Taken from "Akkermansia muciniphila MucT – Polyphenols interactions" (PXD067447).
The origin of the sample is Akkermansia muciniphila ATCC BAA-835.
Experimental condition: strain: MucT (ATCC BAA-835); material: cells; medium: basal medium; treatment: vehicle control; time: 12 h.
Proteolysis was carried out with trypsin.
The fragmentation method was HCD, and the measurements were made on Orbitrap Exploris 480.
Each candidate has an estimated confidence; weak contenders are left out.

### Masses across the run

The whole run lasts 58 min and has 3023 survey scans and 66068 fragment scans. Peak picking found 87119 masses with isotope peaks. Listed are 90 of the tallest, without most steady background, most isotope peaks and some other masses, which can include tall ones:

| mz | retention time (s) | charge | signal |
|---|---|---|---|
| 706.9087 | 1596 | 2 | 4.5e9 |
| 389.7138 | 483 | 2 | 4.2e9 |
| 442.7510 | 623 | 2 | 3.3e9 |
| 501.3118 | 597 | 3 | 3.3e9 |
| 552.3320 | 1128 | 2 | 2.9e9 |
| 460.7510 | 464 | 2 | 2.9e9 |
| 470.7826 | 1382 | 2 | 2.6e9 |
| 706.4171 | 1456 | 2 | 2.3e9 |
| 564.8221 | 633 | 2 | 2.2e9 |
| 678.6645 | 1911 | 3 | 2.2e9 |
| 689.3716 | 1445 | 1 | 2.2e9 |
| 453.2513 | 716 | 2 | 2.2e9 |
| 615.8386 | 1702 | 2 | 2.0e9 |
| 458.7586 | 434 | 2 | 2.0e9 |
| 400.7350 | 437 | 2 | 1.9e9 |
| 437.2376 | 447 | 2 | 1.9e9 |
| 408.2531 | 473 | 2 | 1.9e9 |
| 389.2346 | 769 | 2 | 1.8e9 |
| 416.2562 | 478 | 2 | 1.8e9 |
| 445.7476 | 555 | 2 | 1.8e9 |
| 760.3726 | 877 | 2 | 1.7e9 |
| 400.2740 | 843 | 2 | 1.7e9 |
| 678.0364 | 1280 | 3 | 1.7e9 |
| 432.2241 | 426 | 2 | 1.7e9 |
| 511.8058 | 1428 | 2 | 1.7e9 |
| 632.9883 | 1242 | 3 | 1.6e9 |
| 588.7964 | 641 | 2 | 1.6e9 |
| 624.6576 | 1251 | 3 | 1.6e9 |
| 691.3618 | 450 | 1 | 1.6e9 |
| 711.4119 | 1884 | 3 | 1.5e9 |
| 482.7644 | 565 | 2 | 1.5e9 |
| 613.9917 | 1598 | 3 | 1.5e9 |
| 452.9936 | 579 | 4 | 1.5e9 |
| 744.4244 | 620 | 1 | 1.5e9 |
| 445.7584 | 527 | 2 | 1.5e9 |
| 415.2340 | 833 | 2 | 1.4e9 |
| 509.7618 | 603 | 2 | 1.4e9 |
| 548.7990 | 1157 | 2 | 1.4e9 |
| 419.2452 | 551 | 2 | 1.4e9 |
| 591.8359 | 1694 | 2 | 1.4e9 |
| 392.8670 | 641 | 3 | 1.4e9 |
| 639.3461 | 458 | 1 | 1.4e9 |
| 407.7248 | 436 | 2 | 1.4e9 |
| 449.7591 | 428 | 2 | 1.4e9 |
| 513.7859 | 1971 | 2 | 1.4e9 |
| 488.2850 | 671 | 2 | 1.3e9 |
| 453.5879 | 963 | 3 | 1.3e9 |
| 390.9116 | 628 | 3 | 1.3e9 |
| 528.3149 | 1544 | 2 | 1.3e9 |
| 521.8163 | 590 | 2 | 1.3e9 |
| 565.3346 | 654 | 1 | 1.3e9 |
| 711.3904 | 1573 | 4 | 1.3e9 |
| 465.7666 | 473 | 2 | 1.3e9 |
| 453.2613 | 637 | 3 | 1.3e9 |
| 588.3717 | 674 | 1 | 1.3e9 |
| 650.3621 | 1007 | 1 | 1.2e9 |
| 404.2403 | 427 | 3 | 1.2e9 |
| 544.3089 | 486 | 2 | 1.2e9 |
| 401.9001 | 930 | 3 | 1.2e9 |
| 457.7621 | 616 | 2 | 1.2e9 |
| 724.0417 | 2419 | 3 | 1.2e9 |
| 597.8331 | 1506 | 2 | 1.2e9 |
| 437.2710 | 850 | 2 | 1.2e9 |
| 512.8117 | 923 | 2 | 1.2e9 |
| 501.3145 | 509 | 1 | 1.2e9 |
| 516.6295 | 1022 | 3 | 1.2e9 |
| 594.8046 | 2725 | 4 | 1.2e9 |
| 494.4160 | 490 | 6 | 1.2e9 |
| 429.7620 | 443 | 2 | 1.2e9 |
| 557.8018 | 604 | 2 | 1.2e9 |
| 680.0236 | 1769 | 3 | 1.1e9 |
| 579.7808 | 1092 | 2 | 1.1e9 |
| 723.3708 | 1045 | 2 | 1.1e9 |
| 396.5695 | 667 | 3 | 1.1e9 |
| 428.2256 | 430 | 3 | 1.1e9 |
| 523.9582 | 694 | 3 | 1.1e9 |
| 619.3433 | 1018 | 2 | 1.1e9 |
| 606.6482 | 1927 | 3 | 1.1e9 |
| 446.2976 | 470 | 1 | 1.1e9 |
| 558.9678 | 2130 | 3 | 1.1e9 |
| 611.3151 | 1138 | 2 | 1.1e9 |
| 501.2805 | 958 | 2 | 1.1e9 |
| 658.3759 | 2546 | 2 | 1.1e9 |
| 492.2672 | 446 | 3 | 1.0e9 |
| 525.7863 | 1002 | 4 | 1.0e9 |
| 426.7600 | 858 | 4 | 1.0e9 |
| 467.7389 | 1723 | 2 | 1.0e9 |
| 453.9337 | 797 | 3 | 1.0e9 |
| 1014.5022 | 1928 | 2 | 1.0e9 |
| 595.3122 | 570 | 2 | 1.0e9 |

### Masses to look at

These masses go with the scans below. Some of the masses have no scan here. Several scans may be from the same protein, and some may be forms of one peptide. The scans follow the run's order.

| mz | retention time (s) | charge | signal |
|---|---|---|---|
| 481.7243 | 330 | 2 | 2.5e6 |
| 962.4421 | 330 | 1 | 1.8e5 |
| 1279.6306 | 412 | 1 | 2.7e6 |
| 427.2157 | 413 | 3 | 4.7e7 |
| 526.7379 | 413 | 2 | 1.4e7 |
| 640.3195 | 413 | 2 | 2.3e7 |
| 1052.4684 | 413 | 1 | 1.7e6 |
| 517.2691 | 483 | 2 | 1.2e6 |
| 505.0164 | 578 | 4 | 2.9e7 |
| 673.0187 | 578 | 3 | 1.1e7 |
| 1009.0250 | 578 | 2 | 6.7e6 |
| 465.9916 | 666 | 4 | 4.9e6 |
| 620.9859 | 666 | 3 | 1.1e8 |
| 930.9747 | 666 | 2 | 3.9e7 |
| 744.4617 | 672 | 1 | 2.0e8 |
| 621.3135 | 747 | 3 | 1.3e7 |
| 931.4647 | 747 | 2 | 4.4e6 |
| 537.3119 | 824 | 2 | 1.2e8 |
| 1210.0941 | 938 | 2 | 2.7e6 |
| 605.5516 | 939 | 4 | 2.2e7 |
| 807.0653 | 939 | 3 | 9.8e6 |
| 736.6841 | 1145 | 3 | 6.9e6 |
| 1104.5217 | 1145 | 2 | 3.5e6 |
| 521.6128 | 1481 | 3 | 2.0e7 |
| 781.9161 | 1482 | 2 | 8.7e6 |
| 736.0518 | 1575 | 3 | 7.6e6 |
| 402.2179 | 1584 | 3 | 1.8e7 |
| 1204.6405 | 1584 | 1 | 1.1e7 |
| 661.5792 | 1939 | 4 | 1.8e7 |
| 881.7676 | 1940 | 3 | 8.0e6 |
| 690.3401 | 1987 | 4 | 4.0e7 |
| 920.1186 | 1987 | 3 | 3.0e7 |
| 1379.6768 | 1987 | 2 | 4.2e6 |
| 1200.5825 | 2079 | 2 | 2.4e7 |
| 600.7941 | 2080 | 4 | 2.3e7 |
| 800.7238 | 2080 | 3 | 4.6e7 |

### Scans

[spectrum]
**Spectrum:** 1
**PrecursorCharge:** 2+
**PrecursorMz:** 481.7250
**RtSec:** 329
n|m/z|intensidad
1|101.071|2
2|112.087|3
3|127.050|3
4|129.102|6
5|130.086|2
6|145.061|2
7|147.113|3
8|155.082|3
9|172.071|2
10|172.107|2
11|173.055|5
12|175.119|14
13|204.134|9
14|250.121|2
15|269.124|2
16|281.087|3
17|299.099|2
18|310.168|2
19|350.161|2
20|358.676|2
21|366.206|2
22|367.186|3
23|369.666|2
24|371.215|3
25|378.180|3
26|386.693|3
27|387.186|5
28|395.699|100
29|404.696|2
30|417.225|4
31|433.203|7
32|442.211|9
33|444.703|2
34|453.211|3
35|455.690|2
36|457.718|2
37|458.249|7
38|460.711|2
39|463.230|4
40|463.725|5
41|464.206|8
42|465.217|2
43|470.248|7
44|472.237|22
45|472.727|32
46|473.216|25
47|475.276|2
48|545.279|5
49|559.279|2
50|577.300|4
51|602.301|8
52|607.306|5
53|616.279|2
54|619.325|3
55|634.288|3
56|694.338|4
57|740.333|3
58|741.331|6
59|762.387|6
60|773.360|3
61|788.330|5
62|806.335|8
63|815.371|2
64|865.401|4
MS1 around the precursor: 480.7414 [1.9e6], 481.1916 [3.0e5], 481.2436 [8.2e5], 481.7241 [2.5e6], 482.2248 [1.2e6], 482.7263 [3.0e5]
Marked peaks: 112.087 Imm-R-NH3, 145.061 a2+, 172.071 internal-GN, 173.055 b2+, 175.119 y1+, 310.168 y6++, 358.676 y7-NH3++, 367.186 y7++, 371.215 y3-NH3+, 386.693 y8-H2O++, 387.186 y8-NH3++, 395.699 y8++, 444.703 y9-NH3++, 453.211 y9++, 458.249 y4-NH3+, 472.727 parent-H2O++, 473.216 parent-NH3++, 475.276 y4+, 545.279 y5-NH3+, 602.301 y6-NH3+, 619.325 y6+, 773.360 y8-NH3+, 788.330 b9+
Assignment: GDGNGSSGRR 99%

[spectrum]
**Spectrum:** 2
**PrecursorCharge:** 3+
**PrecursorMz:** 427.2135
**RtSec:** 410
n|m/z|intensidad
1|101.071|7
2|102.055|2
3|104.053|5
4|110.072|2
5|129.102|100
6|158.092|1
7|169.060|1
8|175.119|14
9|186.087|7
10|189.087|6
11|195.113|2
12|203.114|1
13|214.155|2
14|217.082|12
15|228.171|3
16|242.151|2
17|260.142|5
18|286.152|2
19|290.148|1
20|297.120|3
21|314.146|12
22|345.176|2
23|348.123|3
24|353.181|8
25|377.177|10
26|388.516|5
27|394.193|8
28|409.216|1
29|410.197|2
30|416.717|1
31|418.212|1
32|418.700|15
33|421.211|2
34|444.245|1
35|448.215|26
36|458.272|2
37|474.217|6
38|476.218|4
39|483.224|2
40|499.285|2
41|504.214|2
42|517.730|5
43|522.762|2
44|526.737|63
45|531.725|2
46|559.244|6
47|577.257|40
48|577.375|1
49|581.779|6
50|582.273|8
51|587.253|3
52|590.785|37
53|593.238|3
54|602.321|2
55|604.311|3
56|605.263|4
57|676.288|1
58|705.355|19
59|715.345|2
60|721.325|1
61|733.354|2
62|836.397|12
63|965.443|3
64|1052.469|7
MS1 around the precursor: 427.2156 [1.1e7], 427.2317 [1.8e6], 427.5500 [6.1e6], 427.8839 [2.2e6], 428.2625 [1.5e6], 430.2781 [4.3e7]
Marked peaks: 102.055 Imm-E, 104.053 Imm-M, 158.092 y1-NH3+, 175.119 y1+, 189.087 internal-SE-CO, 217.082 internal-SE, 228.171 b2+, 260.142 internal-MK, 290.148 y2+, 345.176 internal-KSE, 348.123 internal-SEM, 353.181 y6++, 377.177 y3+, 394.193 y10+++, 416.717 b7++, 418.700 y7++, 421.211 parent-H2O+++, 444.245 b4+, 448.215 y4+, 474.217 y8-H2O++, 476.218 internal-KSEM, 483.224 y8++, 517.730 y9-H2O++, 526.737 y9++, 559.244 y5-H2O+, 577.257 y5+, 581.779 y10-H2O++, 582.273 y10-NH3++, 590.785 y10++, 705.355 y6+, 836.397 y7+, 965.443 y8+, 1052.469 y9+
Assignment: VKSEMKEASDR 90%

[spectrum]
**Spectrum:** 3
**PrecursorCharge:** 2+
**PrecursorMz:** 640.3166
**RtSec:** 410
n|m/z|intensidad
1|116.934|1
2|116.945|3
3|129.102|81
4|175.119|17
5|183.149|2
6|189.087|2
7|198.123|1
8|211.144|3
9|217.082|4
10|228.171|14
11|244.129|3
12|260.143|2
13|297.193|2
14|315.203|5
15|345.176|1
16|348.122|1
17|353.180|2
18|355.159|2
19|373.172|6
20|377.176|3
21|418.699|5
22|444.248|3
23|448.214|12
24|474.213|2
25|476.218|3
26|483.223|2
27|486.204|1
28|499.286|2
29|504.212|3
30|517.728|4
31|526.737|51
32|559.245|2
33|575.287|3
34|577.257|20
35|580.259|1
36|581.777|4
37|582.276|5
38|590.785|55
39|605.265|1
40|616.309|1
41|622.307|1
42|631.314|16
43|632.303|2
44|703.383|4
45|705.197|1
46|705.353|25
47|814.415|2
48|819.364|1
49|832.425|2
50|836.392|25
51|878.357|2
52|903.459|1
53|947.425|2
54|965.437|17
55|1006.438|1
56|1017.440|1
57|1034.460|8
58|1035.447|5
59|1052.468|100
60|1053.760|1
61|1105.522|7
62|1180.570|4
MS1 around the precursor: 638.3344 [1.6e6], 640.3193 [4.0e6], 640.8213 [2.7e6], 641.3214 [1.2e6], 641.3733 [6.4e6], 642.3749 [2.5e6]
Same neutral mass as scan 2, at another charge and at about the same time. The peaks in common include scan 2's y6++, y7+, y7++, y8+, y8++, y9+, y9++ and y10++.
Marked peaks: 175.119 y1+, 189.087 internal-SE-CO, 211.144 b2-NH3+, 217.082 internal-SE, 228.171 b2+, 260.143 internal-MK, 297.193 b3-H2O+, 315.203 b3+, 345.176 internal-KSE, 348.122 internal-SEM, 353.180 y6++, 377.176 y3+, 418.699 y7++, 444.248 b4+, 448.214 y4+, 474.213 y8-H2O++, 476.218 internal-KSEM, 483.223 y8++, 517.728 y9-H2O++, 526.737 y9++, 559.245 y5-H2O+, 575.287 b5+, 577.257 y5+, 581.777 y10-H2O++, 582.276 y10-NH3++, 590.785 y10++, 631.314 parent-H2O++, 703.383 b6+, 705.353 y6+, 814.415 b7-H2O+, 819.364 y7-NH3+, 832.425 b7+, 836.392 y7+, 903.459 b8+, 947.425 y8-H2O+, 965.437 y8+, 1034.460 y9-H2O+, 1035.447 y9-NH3+, 1052.468 y9+, 1105.522 b10+, 1180.570 y10+
Assignment: VKSEMKEASDR 90%

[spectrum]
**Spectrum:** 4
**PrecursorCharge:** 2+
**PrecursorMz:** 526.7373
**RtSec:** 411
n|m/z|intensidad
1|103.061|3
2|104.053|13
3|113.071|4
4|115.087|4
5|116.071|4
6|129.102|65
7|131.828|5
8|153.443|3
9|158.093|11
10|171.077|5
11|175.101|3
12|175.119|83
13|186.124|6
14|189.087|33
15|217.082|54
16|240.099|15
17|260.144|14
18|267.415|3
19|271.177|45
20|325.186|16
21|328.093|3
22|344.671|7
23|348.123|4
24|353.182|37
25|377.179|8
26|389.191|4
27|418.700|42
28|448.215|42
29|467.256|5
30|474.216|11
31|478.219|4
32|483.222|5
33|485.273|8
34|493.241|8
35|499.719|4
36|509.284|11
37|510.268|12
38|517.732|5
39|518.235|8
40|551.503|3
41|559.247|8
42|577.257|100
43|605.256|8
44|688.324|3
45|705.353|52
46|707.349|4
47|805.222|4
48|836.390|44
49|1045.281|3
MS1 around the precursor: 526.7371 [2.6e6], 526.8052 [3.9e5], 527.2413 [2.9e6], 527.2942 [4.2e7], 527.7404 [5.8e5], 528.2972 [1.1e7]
Relative to scan 3, the neutral mass is about 227.16 Da lighter. The peaks in common include scan 3's y3+, y4+, y5+, y6+, y6++, y7+, y7++ and y8++. Moved by the same mass: scan 3's b5+ to 348.123 (b3+ here), b7+ to 605.256 (b5+ here).
Marked peaks: 104.053 Imm-M, 158.093 y1-NH3+, 175.119 y1+, 189.087 a2+, 217.082 b2+, 260.144 internal-MK, 344.671 y6-NH3++, 348.123 b3+, 353.182 y6++, 377.179 y3+, 418.700 y7++, 448.215 y4+, 474.216 y8-H2O++, 483.222 y8++, 517.732 parent-H2O++, 559.247 y5-H2O+, 577.257 y5+, 605.256 b5+, 688.324 y6-NH3+, 705.353 y6+, 836.390 y7+
Assignment: SEMKEASDR 99%

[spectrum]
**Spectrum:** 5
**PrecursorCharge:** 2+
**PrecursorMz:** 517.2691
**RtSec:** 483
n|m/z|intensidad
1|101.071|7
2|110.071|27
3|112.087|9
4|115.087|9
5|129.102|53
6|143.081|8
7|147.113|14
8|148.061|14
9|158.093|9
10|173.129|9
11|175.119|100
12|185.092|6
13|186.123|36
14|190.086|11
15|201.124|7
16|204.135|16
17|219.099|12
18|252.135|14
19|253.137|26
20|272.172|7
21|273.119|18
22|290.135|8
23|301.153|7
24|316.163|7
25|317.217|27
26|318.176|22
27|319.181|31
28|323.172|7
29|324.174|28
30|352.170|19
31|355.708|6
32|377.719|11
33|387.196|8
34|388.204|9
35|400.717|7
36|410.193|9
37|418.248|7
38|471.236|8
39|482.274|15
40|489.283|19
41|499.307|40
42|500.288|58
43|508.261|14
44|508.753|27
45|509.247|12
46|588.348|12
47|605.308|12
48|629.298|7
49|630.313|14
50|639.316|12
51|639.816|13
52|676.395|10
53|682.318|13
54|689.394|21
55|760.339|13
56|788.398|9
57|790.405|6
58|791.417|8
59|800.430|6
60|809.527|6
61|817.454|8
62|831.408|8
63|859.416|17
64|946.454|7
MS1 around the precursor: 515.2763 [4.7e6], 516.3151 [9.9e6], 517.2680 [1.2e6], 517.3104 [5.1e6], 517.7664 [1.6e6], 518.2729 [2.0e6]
Marked peaks: 112.087 Imm-R-NH3, 158.093 y1-NH3+, 175.119 y1+, 273.119 b3+, 388.204 y3-NH3+, 508.261 parent-H2O++, 508.753 parent-NH3++, 605.308 y5+, 629.298 b6+, 760.339 b7+, 859.416 b8+
Assignment: NGTRAEMVR 90%

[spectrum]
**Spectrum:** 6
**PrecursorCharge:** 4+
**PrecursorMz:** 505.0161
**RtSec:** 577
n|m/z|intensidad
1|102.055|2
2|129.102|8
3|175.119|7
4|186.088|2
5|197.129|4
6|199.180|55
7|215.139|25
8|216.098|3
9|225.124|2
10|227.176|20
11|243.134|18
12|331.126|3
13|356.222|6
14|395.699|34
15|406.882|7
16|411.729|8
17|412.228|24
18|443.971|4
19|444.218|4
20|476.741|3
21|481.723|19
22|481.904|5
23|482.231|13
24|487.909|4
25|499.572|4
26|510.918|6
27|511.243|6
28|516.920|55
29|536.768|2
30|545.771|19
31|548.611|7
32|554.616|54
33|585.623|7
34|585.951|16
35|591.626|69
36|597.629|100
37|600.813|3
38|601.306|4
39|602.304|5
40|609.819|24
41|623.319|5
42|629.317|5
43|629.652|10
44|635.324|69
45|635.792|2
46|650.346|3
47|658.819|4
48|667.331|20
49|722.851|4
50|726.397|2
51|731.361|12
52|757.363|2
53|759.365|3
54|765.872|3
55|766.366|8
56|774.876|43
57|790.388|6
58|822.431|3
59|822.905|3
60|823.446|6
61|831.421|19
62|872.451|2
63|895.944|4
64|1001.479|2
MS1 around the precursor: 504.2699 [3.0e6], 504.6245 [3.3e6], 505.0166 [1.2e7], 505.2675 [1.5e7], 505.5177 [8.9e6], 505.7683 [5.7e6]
Marked peaks: 102.055 Imm-E, 175.119 y1+, 199.180 a2+, 215.139 internal-LE-CO, 216.098 internal-SQ, 225.124 internal-LE-H2O, 227.176 b2+, 243.134 internal-LE, 331.126 internal-SQD, 356.222 b3+, 395.699 y8++, 406.882 y12+++, 481.723 y10++, 487.909 y14+++, 516.920 y15+++, 536.768 y11-H2O++, 545.771 y11++, 554.616 y16+++, 597.629 y17+++, 600.813 y12-H2O++, 602.304 y6-NH3+, 609.819 y12++, 635.324 y18+++, 658.819 y13-NH3++, 667.331 y13++, 722.851 y14-NH3++, 731.361 y14++, 765.872 y15-H2O++, 766.366 y15-NH3++, 774.876 y15++, 790.388 y8+, 822.905 y16-NH3++, 831.421 y16++, 895.944 y17++
Assignment: ILELSQDKKGDGNGSSGRR 99%

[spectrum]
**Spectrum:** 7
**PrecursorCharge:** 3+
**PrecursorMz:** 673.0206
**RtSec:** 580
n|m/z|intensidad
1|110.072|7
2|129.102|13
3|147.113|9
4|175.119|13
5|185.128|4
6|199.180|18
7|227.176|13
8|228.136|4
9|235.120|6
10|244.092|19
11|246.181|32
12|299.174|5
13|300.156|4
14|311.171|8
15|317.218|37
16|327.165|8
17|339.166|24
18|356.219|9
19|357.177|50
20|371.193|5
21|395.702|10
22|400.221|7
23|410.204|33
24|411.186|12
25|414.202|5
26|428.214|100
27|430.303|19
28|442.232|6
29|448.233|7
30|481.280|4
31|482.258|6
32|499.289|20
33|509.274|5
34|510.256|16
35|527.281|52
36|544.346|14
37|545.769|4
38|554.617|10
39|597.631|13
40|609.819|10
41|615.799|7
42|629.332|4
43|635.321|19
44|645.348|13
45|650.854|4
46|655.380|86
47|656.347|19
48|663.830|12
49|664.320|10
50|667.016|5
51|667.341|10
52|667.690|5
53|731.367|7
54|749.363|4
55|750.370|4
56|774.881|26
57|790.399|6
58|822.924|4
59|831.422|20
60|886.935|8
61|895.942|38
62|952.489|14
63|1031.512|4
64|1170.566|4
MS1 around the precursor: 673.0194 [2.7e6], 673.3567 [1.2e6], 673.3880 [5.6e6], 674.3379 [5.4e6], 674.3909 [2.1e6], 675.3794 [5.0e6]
Same neutral mass as scan 6, at another charge and at about the same time. The peaks in common include that scan's y12++, y13++, y14++, y15++, y16++, y16+++, y17++ and y17+++.
Marked peaks: 175.119 y1+, 199.180 a2+, 227.176 b2+, 356.219 b3+, 395.702 y8++, 545.769 y11++, 554.617 y16+++, 597.631 y17+++, 609.819 y12++, 667.016 parent-H2O+++, 667.341 y13++, 731.367 y14++, 774.881 y15++, 790.399 y8+, 831.422 y16++, 886.935 y17-H2O++, 895.942 y17++, 952.489 y18++
Assignment: ILELSQDKKGDGNGSSGRR 99%

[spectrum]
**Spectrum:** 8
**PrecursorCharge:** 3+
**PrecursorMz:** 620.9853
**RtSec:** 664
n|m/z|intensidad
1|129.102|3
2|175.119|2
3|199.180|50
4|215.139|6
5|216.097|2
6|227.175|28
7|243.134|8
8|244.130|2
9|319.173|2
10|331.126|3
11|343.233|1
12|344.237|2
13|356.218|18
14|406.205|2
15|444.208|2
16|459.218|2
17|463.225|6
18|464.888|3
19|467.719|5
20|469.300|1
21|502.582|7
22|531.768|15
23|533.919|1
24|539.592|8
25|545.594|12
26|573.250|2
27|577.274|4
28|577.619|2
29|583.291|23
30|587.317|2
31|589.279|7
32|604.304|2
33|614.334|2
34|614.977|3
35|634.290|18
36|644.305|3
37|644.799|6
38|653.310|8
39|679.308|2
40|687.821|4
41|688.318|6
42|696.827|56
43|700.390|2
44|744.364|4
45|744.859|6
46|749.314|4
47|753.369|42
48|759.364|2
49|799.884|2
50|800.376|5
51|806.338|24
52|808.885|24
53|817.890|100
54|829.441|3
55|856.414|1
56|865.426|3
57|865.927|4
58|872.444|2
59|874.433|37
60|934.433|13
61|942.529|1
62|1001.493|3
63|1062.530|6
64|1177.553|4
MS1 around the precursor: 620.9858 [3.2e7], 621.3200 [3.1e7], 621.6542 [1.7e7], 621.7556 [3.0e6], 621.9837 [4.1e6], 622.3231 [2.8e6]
Relative to scan 6, the neutral mass is about 156.10 Da lighter. Recurring here: that scan's b2+, b3+ and y1+. Moved by the same mass, divided by the ion's charge: scan 6's y8+ to 634.290 (y7+ here), y11++ to 467.719 (y10++ here), y12++ to 531.768 (y11++ here), y13++ to 589.279 (y12++ here), y14++ to 653.310 (y13++ here).
Marked peaks: 175.119 y1+, 199.180 a2+, 215.139 internal-LE-CO, 216.097 internal-SQ, 227.175 b2+, 243.134 internal-LE, 244.130 internal-DK, 319.173 y3+, 331.126 internal-SQD, 356.218 b3+, 406.205 y4+, 444.208 internal-LSQD, 459.218 internal-SQDK, 463.225 y5+, 467.719 y10++, 469.300 b4+, 502.582 y15+++, 531.768 y11++, 545.594 y16+++, 577.274 y6+, 583.291 y17+++, 589.279 y12++, 614.334 b11++, 614.977 parent-H2O+++, 634.290 y7+, 644.305 y13-H2O++, 644.799 y13-NH3++, 653.310 y13++, 687.821 y14-H2O++, 688.318 y14-NH3++, 696.827 y14++, 744.364 y15-H2O++, 744.859 y15-NH3++, 749.314 y8+, 753.369 y15++, 806.338 y9+, 808.885 y16-H2O++, 817.890 y16++, 865.426 y17-H2O++, 865.927 y17-NH3++, 874.433 y17++, 934.433 y10+, 1062.530 y11+, 1177.553 y12+
Assignment: ILELSQDKKGDGNGSSGR 99%

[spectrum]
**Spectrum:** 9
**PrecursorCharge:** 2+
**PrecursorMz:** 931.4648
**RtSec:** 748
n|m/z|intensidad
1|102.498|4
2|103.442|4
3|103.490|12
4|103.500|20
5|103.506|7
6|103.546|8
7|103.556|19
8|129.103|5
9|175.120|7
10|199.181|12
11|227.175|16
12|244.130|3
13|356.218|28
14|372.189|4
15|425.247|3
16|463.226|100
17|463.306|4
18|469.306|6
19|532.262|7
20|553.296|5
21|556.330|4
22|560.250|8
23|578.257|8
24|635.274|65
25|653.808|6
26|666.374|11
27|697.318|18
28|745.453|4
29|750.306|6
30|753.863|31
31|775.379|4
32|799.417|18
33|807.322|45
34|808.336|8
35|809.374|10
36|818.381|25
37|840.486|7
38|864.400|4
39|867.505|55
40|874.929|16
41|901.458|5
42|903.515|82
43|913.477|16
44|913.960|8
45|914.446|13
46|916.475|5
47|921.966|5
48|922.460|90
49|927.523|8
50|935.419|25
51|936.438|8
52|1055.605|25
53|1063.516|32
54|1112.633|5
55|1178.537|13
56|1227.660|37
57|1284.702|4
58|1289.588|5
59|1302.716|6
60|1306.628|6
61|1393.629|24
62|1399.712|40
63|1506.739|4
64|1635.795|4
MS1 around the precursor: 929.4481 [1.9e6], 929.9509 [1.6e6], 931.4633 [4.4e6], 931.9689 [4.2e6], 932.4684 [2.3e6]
Against scan 8, this peptide measures about 0.98 Da heavier. Shared peaks include that scan's b2+, b3+, b4+, y1+ and y5+. Shifted by that mass: that scan's y6+ to 578.257, y7+ to 635.274, y8+ to 750.306, y9+ to 807.322, y10+ to 935.419.
Marked peaks: 175.120 y1+, 199.181 a2+, 227.175 b2+, 244.130 internal-DK, 356.218 b3+, 372.189 internal-QDK, 463.226 y5+, 469.306 b4+, 532.262 y11++, 556.330 b5+, 560.250 y6-H2O+, 578.257 y6+, 635.274 y7+, 653.808 y13++, 666.374 b6-H2O+, 697.318 y14++, 750.306 y8+, 753.863 y15++, 799.417 b7+, 807.322 y9+, 809.374 y16-H2O++, 818.381 y16++, 874.929 y17++, 922.460 parent-H2O++, 927.523 b8+, 935.419 y10+, 1055.605 b9+, 1063.516 y11+, 1112.633 b10+, 1178.537 y12+, 1227.660 b11+, 1284.702 b12+, 1289.588 y13-NH3+, 1393.629 y14+, 1399.712 b13+, 1506.739 y15+
Assignment: ILELSQDKKGDGN(+0.98)GSSGR 99%

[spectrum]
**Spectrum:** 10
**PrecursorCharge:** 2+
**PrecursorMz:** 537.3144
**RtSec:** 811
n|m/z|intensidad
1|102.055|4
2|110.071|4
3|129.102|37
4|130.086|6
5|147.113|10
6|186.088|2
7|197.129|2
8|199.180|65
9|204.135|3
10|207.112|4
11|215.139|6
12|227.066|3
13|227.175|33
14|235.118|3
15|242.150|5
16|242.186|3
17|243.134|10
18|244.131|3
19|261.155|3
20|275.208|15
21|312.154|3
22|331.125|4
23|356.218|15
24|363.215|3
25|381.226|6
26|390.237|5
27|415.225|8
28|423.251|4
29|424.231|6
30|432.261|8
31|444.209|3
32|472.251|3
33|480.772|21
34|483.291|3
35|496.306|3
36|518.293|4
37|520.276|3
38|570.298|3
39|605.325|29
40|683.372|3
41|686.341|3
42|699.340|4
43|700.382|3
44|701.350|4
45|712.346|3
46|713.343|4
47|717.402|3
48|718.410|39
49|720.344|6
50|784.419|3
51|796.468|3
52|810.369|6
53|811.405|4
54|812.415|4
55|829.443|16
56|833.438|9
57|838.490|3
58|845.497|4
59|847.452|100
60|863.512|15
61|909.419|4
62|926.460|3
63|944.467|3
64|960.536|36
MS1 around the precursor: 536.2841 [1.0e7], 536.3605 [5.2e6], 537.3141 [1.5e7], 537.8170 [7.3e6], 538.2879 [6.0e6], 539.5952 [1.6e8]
Against scan 8, the neutral mass is about 787.32 Da lighter. Shared peaks include scan 8's b2+ and b3+. Shifted by that mass, divided by the ion's charge: scan 8's y10+ to 147.113 (y1+ here), y11+ to 275.208 (y2+ here), y12+ to 390.237 (y3+ here), y16++ to 424.231 (y7++ here), y17++ to 480.772 (y8++ here).
Marked peaks: 102.055 Imm-E, 129.102 y1-H2O+, 130.086 y1-NH3+, 147.113 y1+, 199.180 a2+, 215.139 internal-LE-CO, 227.175 b2+, 243.134 internal-LE, 244.131 internal-DK, 275.208 y2+, 331.125 internal-SQD, 356.218 b3+, 390.237 y3+, 415.225 y7-H2O++, 424.231 y7++, 444.209 internal-LSQD, 480.772 y8++, 518.293 y4+, 605.325 y5+, 718.410 y6+, 829.443 y7-H2O+, 847.452 y7+, 960.536 y8+
Assignment: ILELSQDKK 99%

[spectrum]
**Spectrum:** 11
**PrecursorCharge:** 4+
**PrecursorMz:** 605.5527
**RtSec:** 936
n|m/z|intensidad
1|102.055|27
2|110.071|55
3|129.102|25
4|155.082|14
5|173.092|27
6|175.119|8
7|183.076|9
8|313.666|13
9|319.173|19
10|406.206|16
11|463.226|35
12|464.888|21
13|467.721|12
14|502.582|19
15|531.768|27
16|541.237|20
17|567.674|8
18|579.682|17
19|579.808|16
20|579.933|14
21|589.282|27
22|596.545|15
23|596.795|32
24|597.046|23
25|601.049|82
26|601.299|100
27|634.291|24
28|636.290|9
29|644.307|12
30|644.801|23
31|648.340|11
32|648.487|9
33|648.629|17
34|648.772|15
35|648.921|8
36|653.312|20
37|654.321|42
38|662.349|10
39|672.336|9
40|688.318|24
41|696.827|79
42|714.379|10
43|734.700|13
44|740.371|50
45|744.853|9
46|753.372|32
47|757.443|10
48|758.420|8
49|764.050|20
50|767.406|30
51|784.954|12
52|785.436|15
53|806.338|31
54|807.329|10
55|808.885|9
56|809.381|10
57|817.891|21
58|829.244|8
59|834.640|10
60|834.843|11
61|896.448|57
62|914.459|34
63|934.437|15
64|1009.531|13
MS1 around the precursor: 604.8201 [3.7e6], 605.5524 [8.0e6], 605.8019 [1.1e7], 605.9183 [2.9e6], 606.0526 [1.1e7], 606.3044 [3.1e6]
Relative to scan 8, this peptide measures about 558.25 Da heavier. Recurring here: scan 8's y10++, y11++, y12++, y13++, y14++, y15++, y15+++ and y16++. Moved by the same mass: that scan's b3+ to 914.459 (b8+ here).
Marked peaks: 102.055 a1+, 173.092 a2+, 175.119 y1+, 183.076 b2-H2O+, 319.173 y3+, 406.206 y4+, 463.226 y5+, 464.888 y14+++, 467.721 y10++, 502.582 y15+++, 531.768 y11++, 541.237 b5-H2O+, 589.282 y12++, 601.049 parent-H2O++++, 601.299 parent-NH3++++, 634.291 y7+, 644.307 y13-H2O++, 644.801 y13-NH3++, 653.312 y13++, 654.321 b6-H2O+, 672.336 b6+, 688.318 y14-NH3++, 696.827 y14++, 740.371 y21+++, 744.853 y15-NH3++, 753.372 y15++, 764.050 y22+++, 767.406 b7-H2O+, 806.338 y9+, 808.885 y16-H2O++, 809.381 y16-NH3++, 817.891 y16++, 896.448 b8-H2O+, 914.459 b8+, 934.437 y10+, 1009.531 b9-H2O+
Assignment: EASDRILELSQDKKGDGNGSSGR 99%

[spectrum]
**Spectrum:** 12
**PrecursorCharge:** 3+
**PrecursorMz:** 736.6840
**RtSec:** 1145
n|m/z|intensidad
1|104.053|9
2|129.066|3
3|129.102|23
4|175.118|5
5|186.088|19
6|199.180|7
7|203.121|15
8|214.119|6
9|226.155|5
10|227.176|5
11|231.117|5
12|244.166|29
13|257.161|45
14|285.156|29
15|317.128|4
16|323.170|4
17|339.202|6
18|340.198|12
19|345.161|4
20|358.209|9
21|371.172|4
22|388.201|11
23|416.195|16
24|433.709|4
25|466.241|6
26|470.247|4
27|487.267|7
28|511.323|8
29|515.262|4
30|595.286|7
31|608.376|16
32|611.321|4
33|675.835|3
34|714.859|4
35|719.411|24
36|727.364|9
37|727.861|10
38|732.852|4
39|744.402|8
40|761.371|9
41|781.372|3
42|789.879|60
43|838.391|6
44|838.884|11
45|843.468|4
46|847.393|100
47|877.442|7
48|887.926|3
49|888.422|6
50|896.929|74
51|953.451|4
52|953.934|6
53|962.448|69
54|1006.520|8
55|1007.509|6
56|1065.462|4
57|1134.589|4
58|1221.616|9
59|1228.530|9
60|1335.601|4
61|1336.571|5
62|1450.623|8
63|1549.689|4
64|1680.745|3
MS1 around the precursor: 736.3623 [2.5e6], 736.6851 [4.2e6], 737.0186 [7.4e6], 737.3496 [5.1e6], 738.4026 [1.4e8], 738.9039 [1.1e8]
Marked peaks: 104.053 Imm-M, 129.066 b2+, 129.102 y1-H2O+, 186.088 b3+, 203.121 internal-VM-CO, 214.119 internal-GGV, 226.155 y2-H2O+, 231.117 internal-VM, 244.166 y2+, 257.161 a4+, 285.156 b4+, 340.198 y3-H2O+, 345.161 internal-GGVM, 358.209 y3+, 388.201 a5+, 416.195 b5+, 487.267 a6+, 515.262 b6+, 611.321 y10++, 675.835 y11++, 727.364 y6-NH3+, 732.852 y12++, 744.402 y6+, 761.371 y13++, 781.372 y14-NH3++, 789.879 y14++, 838.391 y15-H2O++, 838.884 y15-NH3++, 843.468 y7+, 847.393 y15++, 887.926 y16-H2O++, 888.422 y16-NH3++, 896.929 y16++, 953.451 y17-H2O++, 953.934 y17-NH3++, 962.448 y17++, 1006.520 y8+, 1134.589 y9+, 1221.616 y10+
Assignment: AGGVMVDGGNESQYVRTENPK 99%

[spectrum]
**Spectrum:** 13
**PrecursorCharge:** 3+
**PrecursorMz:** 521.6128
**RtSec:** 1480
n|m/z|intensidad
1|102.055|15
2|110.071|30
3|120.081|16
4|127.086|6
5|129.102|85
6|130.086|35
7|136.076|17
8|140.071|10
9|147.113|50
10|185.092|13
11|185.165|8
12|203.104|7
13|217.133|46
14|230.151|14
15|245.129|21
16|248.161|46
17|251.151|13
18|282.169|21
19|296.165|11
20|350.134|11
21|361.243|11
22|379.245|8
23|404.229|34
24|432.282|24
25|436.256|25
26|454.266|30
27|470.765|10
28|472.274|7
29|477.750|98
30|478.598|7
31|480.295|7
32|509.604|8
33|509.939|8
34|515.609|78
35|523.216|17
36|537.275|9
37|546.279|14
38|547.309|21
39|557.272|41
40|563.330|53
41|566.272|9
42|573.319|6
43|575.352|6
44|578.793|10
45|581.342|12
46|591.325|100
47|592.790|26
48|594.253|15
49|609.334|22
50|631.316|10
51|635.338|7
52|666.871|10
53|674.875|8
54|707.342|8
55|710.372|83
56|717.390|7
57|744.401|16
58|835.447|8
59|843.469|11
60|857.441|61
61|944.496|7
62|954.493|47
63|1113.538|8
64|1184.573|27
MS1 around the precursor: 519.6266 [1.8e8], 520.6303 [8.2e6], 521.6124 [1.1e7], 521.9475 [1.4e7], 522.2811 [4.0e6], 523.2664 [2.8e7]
Marked peaks: 102.055 a1+, 110.071 Imm-H, 120.081 Imm-F, 129.102 y1-H2O+, 130.086 y1-NH3+, 136.076 Imm-Y, 147.113 y1+, 203.104 a2+, 217.133 internal-PF-CO, 230.151 y2-H2O+, 245.129 internal-PF, 248.161 y2+, 251.151 internal-IH, 296.165 b5-H2O++, 350.134 internal-YDA, 361.243 y3+, 379.245 internal-KIH, 432.282 y4+, 454.266 b4-H2O+, 472.274 b4+, 477.750 y8++, 478.598 y12+++, 480.295 internal-TKIH, 515.609 parent-H2O+++, 523.216 internal-PFYD, 537.275 y9-H2O++, 546.279 y9++, 547.309 y5+, 557.272 b9-H2O++, 566.272 b9++, 581.342 a5+, 591.325 b5-H2O+, 592.790 b10-H2O++, 594.253 internal-PFYDA, 609.334 b5+, 666.871 y11++, 707.342 internal-PFYDAL, 710.372 y6+, 717.390 y12++, 835.447 b7-H2O+, 857.441 y7+, 954.493 y8+, 1113.538 b9-H2O+, 1184.573 b10-H2O+
Assignment: ETKIHPFYDALTK 99%

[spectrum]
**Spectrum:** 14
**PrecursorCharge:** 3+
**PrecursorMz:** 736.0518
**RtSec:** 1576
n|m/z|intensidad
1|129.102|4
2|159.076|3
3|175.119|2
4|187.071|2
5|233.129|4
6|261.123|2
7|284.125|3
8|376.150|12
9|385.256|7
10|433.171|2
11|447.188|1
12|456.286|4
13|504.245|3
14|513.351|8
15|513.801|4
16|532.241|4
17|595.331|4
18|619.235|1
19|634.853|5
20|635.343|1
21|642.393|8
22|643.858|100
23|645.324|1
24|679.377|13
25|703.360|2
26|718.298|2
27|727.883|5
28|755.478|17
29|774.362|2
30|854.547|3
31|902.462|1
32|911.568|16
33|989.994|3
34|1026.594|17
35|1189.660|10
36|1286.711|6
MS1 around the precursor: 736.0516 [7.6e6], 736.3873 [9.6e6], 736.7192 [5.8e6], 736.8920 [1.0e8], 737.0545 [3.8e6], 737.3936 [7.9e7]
Marked peaks: 129.102 y1-H2O+, 989.994 y17++
Assignment: VKSEMKEASDRILELSQDK 60%
Likely co-fragmented peptide: DAPYDGVLEKPLR (2+, m/z 736.89): 175.119 y1+, 187.071 b2+, 284.125 b3+, 385.256 y3+, 447.188 b4+, 513.351 y4+, 619.235 b6+, 642.393 y5+, 755.478 y6+, 854.547 y7+, 911.568 y8+, 1026.594 y9+, 1189.660 y10+, 1286.711 y11+

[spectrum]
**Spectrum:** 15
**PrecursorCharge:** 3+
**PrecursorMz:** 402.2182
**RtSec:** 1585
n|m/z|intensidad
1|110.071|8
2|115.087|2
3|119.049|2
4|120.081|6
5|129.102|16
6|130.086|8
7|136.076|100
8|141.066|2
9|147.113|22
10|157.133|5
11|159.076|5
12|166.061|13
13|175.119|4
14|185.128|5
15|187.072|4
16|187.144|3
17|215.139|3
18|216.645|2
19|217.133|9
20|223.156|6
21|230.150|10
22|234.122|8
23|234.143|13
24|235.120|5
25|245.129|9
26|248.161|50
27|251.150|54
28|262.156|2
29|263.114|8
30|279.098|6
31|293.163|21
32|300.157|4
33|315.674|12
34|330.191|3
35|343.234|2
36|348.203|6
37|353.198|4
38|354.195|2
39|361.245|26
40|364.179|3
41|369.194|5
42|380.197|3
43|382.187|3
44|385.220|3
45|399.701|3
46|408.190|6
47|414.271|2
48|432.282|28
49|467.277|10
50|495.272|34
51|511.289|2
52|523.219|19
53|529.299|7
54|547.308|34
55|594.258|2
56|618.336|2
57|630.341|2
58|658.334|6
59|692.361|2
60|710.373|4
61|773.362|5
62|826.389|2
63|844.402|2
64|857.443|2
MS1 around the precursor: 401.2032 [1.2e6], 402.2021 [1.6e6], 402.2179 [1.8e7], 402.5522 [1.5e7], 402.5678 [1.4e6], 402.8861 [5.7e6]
Against scan 13, the neutral mass is about 358.18 Da lighter. Recurring here: that scan's y1+, y2+, y3+, y4+, y5+, y6+ and y7+. Moved by the same mass: scan 13's b5+ to 251.150 (b2+ here).
Marked peaks: 110.071 Imm-H, 120.081 Imm-F, 129.102 y1-H2O+, 130.086 y1-NH3+, 136.076 Imm-Y, 147.113 y1+, 157.133 internal-AL-CO, 159.076 internal-DA-CO, 185.128 internal-AL, 187.072 internal-DA, 187.144 internal-LT-CO, 215.139 internal-LT, 216.645 y4++, 217.133 internal-PF-CO, 223.156 a2+, 230.150 y2-H2O+, 235.120 internal-HP, 245.129 internal-PF, 248.161 y2+, 251.150 b2+, 279.098 internal-YD, 300.157 internal-DAL, 330.191 b3-H2O+, 343.234 y3-H2O+, 348.203 b3+, 361.245 y3+, 382.187 internal-HPF, 408.190 internal-PFY, 414.271 y4-H2O+, 432.282 y4+, 467.277 a4+, 495.272 b4+, 523.219 internal-PFYD, 529.299 y5-H2O+, 547.308 y5+, 594.258 internal-PFYDA, 630.341 a5+, 658.334 b5+, 692.361 y6-H2O+, 710.373 y6+, 773.362 b6+, 826.389 b7-H2O+, 844.402 b7+, 857.443 y7+
Assignment: IHPFYDALTK 99%

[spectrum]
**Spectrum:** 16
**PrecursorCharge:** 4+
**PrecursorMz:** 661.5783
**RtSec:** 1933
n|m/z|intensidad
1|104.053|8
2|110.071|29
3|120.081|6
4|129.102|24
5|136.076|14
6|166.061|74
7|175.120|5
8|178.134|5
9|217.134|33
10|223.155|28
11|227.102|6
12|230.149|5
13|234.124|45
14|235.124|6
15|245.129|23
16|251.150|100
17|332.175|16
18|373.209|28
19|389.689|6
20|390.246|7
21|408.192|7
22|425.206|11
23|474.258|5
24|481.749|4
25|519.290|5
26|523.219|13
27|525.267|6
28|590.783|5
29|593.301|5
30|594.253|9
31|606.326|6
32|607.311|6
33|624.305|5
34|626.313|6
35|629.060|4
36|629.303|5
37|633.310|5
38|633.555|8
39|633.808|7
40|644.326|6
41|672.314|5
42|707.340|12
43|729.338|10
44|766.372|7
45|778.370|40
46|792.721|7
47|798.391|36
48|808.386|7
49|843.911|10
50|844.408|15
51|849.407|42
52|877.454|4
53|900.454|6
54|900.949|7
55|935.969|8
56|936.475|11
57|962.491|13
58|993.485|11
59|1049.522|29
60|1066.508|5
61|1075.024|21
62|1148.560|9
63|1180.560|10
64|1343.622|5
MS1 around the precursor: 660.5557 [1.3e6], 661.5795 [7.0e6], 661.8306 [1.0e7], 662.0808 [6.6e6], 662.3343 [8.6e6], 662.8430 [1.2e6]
Compared with scan 15, this peptide measures about 1438.65 Da heavier. Shared peaks include scan 15's b2+ and b7+. Moved by the same mass, divided by the ion's charge: that scan's y4++ to 935.969 (y17++ here).
Marked peaks: 104.053 Imm-M, 110.071 Imm-H, 120.081 Imm-F, 136.076 Imm-Y, 175.120 y1+, 223.155 a2+, 230.149 internal-TK, 245.129 y2-NH3+, 251.150 b2+, 332.175 y6++, 389.689 y7++, 390.246 y3+, 408.192 internal-PFY, 425.206 y8++, 481.749 y9++, 519.290 y4+, 523.219 internal-PFYD, 525.267 y10++, 590.783 y11++, 594.253 internal-PFYDA, 606.326 y5+, 633.310 y22++++, 672.314 y12++, 707.340 internal-PFYDAL, 729.338 y13++, 778.370 y7+, 798.391 y21+++, 843.911 y15++, 844.408 b7+, 849.407 y8+, 900.454 y16++, 900.949 y16++ isotope, 935.969 y17++, 936.475 y17++ isotope, 962.491 y9+, 993.485 y18++, 1049.522 y10+, 1066.508 y19-NH3++, 1075.024 y19++, 1148.560 y20++, 1180.560 y11+, 1343.622 y12+
Assignment: IHPFYDALTKNYMSLADGSEKSR 99%

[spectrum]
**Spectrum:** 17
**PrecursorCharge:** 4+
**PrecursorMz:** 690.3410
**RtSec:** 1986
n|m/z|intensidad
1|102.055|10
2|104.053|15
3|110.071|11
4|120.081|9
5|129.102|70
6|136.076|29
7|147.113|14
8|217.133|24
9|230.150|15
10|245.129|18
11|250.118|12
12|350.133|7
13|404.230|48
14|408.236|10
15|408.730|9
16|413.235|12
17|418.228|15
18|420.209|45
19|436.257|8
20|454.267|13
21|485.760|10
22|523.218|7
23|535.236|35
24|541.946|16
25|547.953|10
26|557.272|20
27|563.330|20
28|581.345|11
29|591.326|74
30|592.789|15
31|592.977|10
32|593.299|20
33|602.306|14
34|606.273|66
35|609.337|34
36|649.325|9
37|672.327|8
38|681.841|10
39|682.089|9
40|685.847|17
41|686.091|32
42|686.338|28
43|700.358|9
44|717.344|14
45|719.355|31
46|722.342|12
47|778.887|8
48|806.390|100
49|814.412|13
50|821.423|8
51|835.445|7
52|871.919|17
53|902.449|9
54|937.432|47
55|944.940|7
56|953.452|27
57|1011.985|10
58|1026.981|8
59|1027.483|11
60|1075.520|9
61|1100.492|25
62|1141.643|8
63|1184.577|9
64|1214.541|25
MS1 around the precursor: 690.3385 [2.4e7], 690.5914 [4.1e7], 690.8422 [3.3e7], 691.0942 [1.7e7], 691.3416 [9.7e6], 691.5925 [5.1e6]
Relative to scan 13, the neutral mass is about 1195.52 Da heavier. Recurring here: that scan's b5+ and y1+. Shifted by that mass, divided by the ion's charge: scan 13's y8++ to 1075.520 (y19++ here).
Marked peaks: 102.055 a1+, 104.053 Imm-M, 110.071 Imm-H, 120.081 Imm-F, 129.102 y1-H2O+, 136.076 Imm-Y, 147.113 y1+, 217.133 internal-PF-CO, 230.150 internal-TK, 245.129 internal-PF, 350.133 internal-YDA, 418.228 b7-H2O++, 420.209 y4+, 454.267 b4-H2O+, 523.218 internal-PFYD, 535.236 y5+, 557.272 b9-H2O++, 581.345 a5+, 591.326 b5-H2O+, 592.789 b10-H2O++, 606.273 y6+, 609.337 b5+, 685.847 parent-H2O++++, 686.091 parent-NH3++++, 686.338 parent-NH3++++ isotope, 700.358 b12-NH3++, 717.344 y19+++, 719.355 y7+, 722.342 y13++, 778.887 y14++, 806.390 y8+, 814.412 y15++, 821.423 b14-NH3++, 835.445 b7-H2O+, 871.919 y16++, 902.449 b15-H2O++, 937.432 y9+, 944.940 y17-NH3++, 953.452 y17++, 1011.985 b17-NH3++, 1026.981 y18++, 1027.483 y18++ isotope, 1075.520 y19++, 1100.492 y10+, 1184.577 b10-H2O+, 1214.541 y11+
Assignment: ETKIHPFYDALTKNYMSLADGSEK 99%

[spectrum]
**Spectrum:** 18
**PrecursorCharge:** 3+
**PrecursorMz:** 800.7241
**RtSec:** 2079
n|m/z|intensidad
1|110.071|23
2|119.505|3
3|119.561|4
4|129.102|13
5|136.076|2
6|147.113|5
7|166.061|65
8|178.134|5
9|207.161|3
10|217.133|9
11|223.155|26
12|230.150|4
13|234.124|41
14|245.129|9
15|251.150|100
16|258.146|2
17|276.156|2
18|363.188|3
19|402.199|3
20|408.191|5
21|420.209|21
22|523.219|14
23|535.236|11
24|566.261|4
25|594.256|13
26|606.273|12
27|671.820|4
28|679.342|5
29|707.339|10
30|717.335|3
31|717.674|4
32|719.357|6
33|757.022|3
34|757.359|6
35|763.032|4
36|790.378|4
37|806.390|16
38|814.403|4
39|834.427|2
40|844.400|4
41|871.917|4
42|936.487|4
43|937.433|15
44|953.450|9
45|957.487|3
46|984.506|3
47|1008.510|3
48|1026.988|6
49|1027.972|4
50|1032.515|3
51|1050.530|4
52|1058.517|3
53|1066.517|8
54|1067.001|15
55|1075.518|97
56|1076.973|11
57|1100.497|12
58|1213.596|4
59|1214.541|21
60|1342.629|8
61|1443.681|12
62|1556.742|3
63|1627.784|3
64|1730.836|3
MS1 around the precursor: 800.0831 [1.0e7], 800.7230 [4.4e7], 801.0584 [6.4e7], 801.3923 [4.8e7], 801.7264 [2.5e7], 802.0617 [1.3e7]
Compared with scan 16, the neutral mass is about 243.13 Da lighter. Recurring here: that scan's b2+ and b7+. Shifted by that mass: scan 16's y3+ to 147.113 (y1+ here), y4+ to 276.156 (y2+ here), y5+ to 363.188 (y3+ here), y7+ to 535.236 (y5+ here), y8+ to 606.273 (y6+ here).
Marked peaks: 110.071 Imm-H, 129.102 y1-H2O+, 136.076 Imm-Y, 147.113 y1+, 217.133 internal-PF-CO, 223.155 a2+, 230.150 internal-TK, 245.129 internal-PF, 251.150 b2+, 258.146 y2-H2O+, 276.156 y2+, 363.188 y3+, 402.199 y4-H2O+, 408.191 internal-PFY, 420.209 y4+, 523.219 internal-PFYD, 535.236 y5+, 594.256 internal-PFYDA, 606.273 y6+, 671.820 y12++, 707.339 internal-PFYDAL, 719.357 y7+, 763.032 y20+++, 806.390 y8+, 814.403 y15++, 844.400 b7+, 871.917 y16++, 937.433 y9+, 953.450 y17++, 957.487 b8+, 1026.988 y18++, 1067.001 y19-NH3++, 1075.518 y19++, 1100.497 y10+, 1214.541 y11+, 1342.629 y12+, 1443.681 y13+
Assignment: IHPFYDALTKNYMSLADGSEK 99%

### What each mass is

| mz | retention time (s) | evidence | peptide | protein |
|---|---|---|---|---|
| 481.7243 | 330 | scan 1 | GDGNGSSGRR | Uncharacterized protein (B2UPP3) |
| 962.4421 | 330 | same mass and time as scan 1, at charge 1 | GDGNGSSGRR | Uncharacterized protein (B2UPP3) |
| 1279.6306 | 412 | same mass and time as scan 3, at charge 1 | VKSEMKEASDR | Uncharacterized protein (B2UPP3) |
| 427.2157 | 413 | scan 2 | VKSEMKEASDR | Uncharacterized protein (B2UPP3) |
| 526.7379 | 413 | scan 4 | SEMKEASDR | Uncharacterized protein (B2UPP3) |
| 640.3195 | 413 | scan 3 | VKSEMKEASDR | Uncharacterized protein (B2UPP3) |
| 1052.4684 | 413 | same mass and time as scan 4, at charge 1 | SEMKEASDR | Uncharacterized protein (B2UPP3) |
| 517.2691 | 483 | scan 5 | NGTRAEMVR | DUF362 domain-containing protein (B2UQQ8) |
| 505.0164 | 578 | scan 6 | ILELSQDKKGDGNGSSGRR | Uncharacterized protein (B2UPP3) |
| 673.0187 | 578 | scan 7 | ILELSQDKKGDGNGSSGRR | Uncharacterized protein (B2UPP3) |
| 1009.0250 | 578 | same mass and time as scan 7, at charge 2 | ILELSQDKKGDGNGSSGRR | Uncharacterized protein (B2UPP3) |
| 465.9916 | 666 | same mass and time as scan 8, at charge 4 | ILELSQDKKGDGNGSSGR | Uncharacterized protein (B2UPP3) |
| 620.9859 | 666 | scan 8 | ILELSQDKKGDGNGSSGR | Uncharacterized protein (B2UPP3) |
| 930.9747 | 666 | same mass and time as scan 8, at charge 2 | ILELSQDKKGDGNGSSGR | Uncharacterized protein (B2UPP3) |
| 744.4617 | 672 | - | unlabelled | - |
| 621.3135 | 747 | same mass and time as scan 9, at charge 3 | ILELSQDKKGDGN(+0.98)GSSGR | Uncharacterized protein (B2UPP3) |
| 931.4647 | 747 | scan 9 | ILELSQDKKGDGN(+0.98)GSSGR | Uncharacterized protein (B2UPP3) |
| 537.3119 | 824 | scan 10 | ILELSQDKK | Uncharacterized protein (B2UPP3) |
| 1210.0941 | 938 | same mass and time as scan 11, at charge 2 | EASDRILELSQDKKGDGNGSSGR | Uncharacterized protein (B2UPP3) |
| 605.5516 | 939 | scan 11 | EASDRILELSQDKKGDGNGSSGR | Uncharacterized protein (B2UPP3) |
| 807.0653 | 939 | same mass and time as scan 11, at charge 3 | EASDRILELSQDKKGDGNGSSGR | Uncharacterized protein (B2UPP3) |
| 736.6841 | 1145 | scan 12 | AGGVMVDGGNESQYVRTENPK | DUF362 domain-containing protein (B2UQQ8) |
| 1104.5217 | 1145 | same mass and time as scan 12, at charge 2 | AGGVMVDGGNESQYVRTENPK | DUF362 domain-containing protein (B2UQQ8) |
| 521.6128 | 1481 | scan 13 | ETKIHPFYDALTK | Uncharacterized protein (B2UPP3) |
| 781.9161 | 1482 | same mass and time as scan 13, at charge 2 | ETKIHPFYDALTK | Uncharacterized protein (B2UPP3) |
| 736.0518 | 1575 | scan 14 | VKSEMKEASDRILELSQDK (uncertain) | Uncharacterized protein (B2UPP3), if the peptide is right |
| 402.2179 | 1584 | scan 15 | IHPFYDALTK | Uncharacterized protein (B2UPP3) |
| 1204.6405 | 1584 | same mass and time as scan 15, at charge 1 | IHPFYDALTK | Uncharacterized protein (B2UPP3) |
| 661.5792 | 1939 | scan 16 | IHPFYDALTKNYMSLADGSEKSR | Uncharacterized protein (B2UPP3) |
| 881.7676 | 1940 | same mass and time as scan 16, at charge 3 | IHPFYDALTKNYMSLADGSEKSR | Uncharacterized protein (B2UPP3) |
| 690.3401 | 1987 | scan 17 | ETKIHPFYDALTKNYMSLADGSEK | Uncharacterized protein (B2UPP3) |
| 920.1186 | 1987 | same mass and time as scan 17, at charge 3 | ETKIHPFYDALTKNYMSLADGSEK | Uncharacterized protein (B2UPP3) |
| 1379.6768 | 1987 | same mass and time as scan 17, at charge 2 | ETKIHPFYDALTKNYMSLADGSEK | Uncharacterized protein (B2UPP3) |
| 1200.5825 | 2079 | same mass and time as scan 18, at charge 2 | IHPFYDALTKNYMSLADGSEK | Uncharacterized protein (B2UPP3) |
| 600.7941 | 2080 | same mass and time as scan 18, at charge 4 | IHPFYDALTKNYMSLADGSEK | Uncharacterized protein (B2UPP3) |
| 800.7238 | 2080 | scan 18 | IHPFYDALTKNYMSLADGSEK | Uncharacterized protein (B2UPP3) |

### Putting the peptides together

- Scans 1, 2, 3, 4, 6, 7, 8, 9, 10, 11, 13, 15, 16, 17 and 18: 12 peptides of Uncharacterized protein (Amuc_2112, B2UPP3). These scans cover residues 911-966 of its 969 residues. Scan 14 may belong here too.
- Scans 5 and 12: 2 peptides of DUF362 domain-containing protein (Amuc_0961, B2UQQ8). These scans cover residues 25-33 and 114-134 of its 282 residues.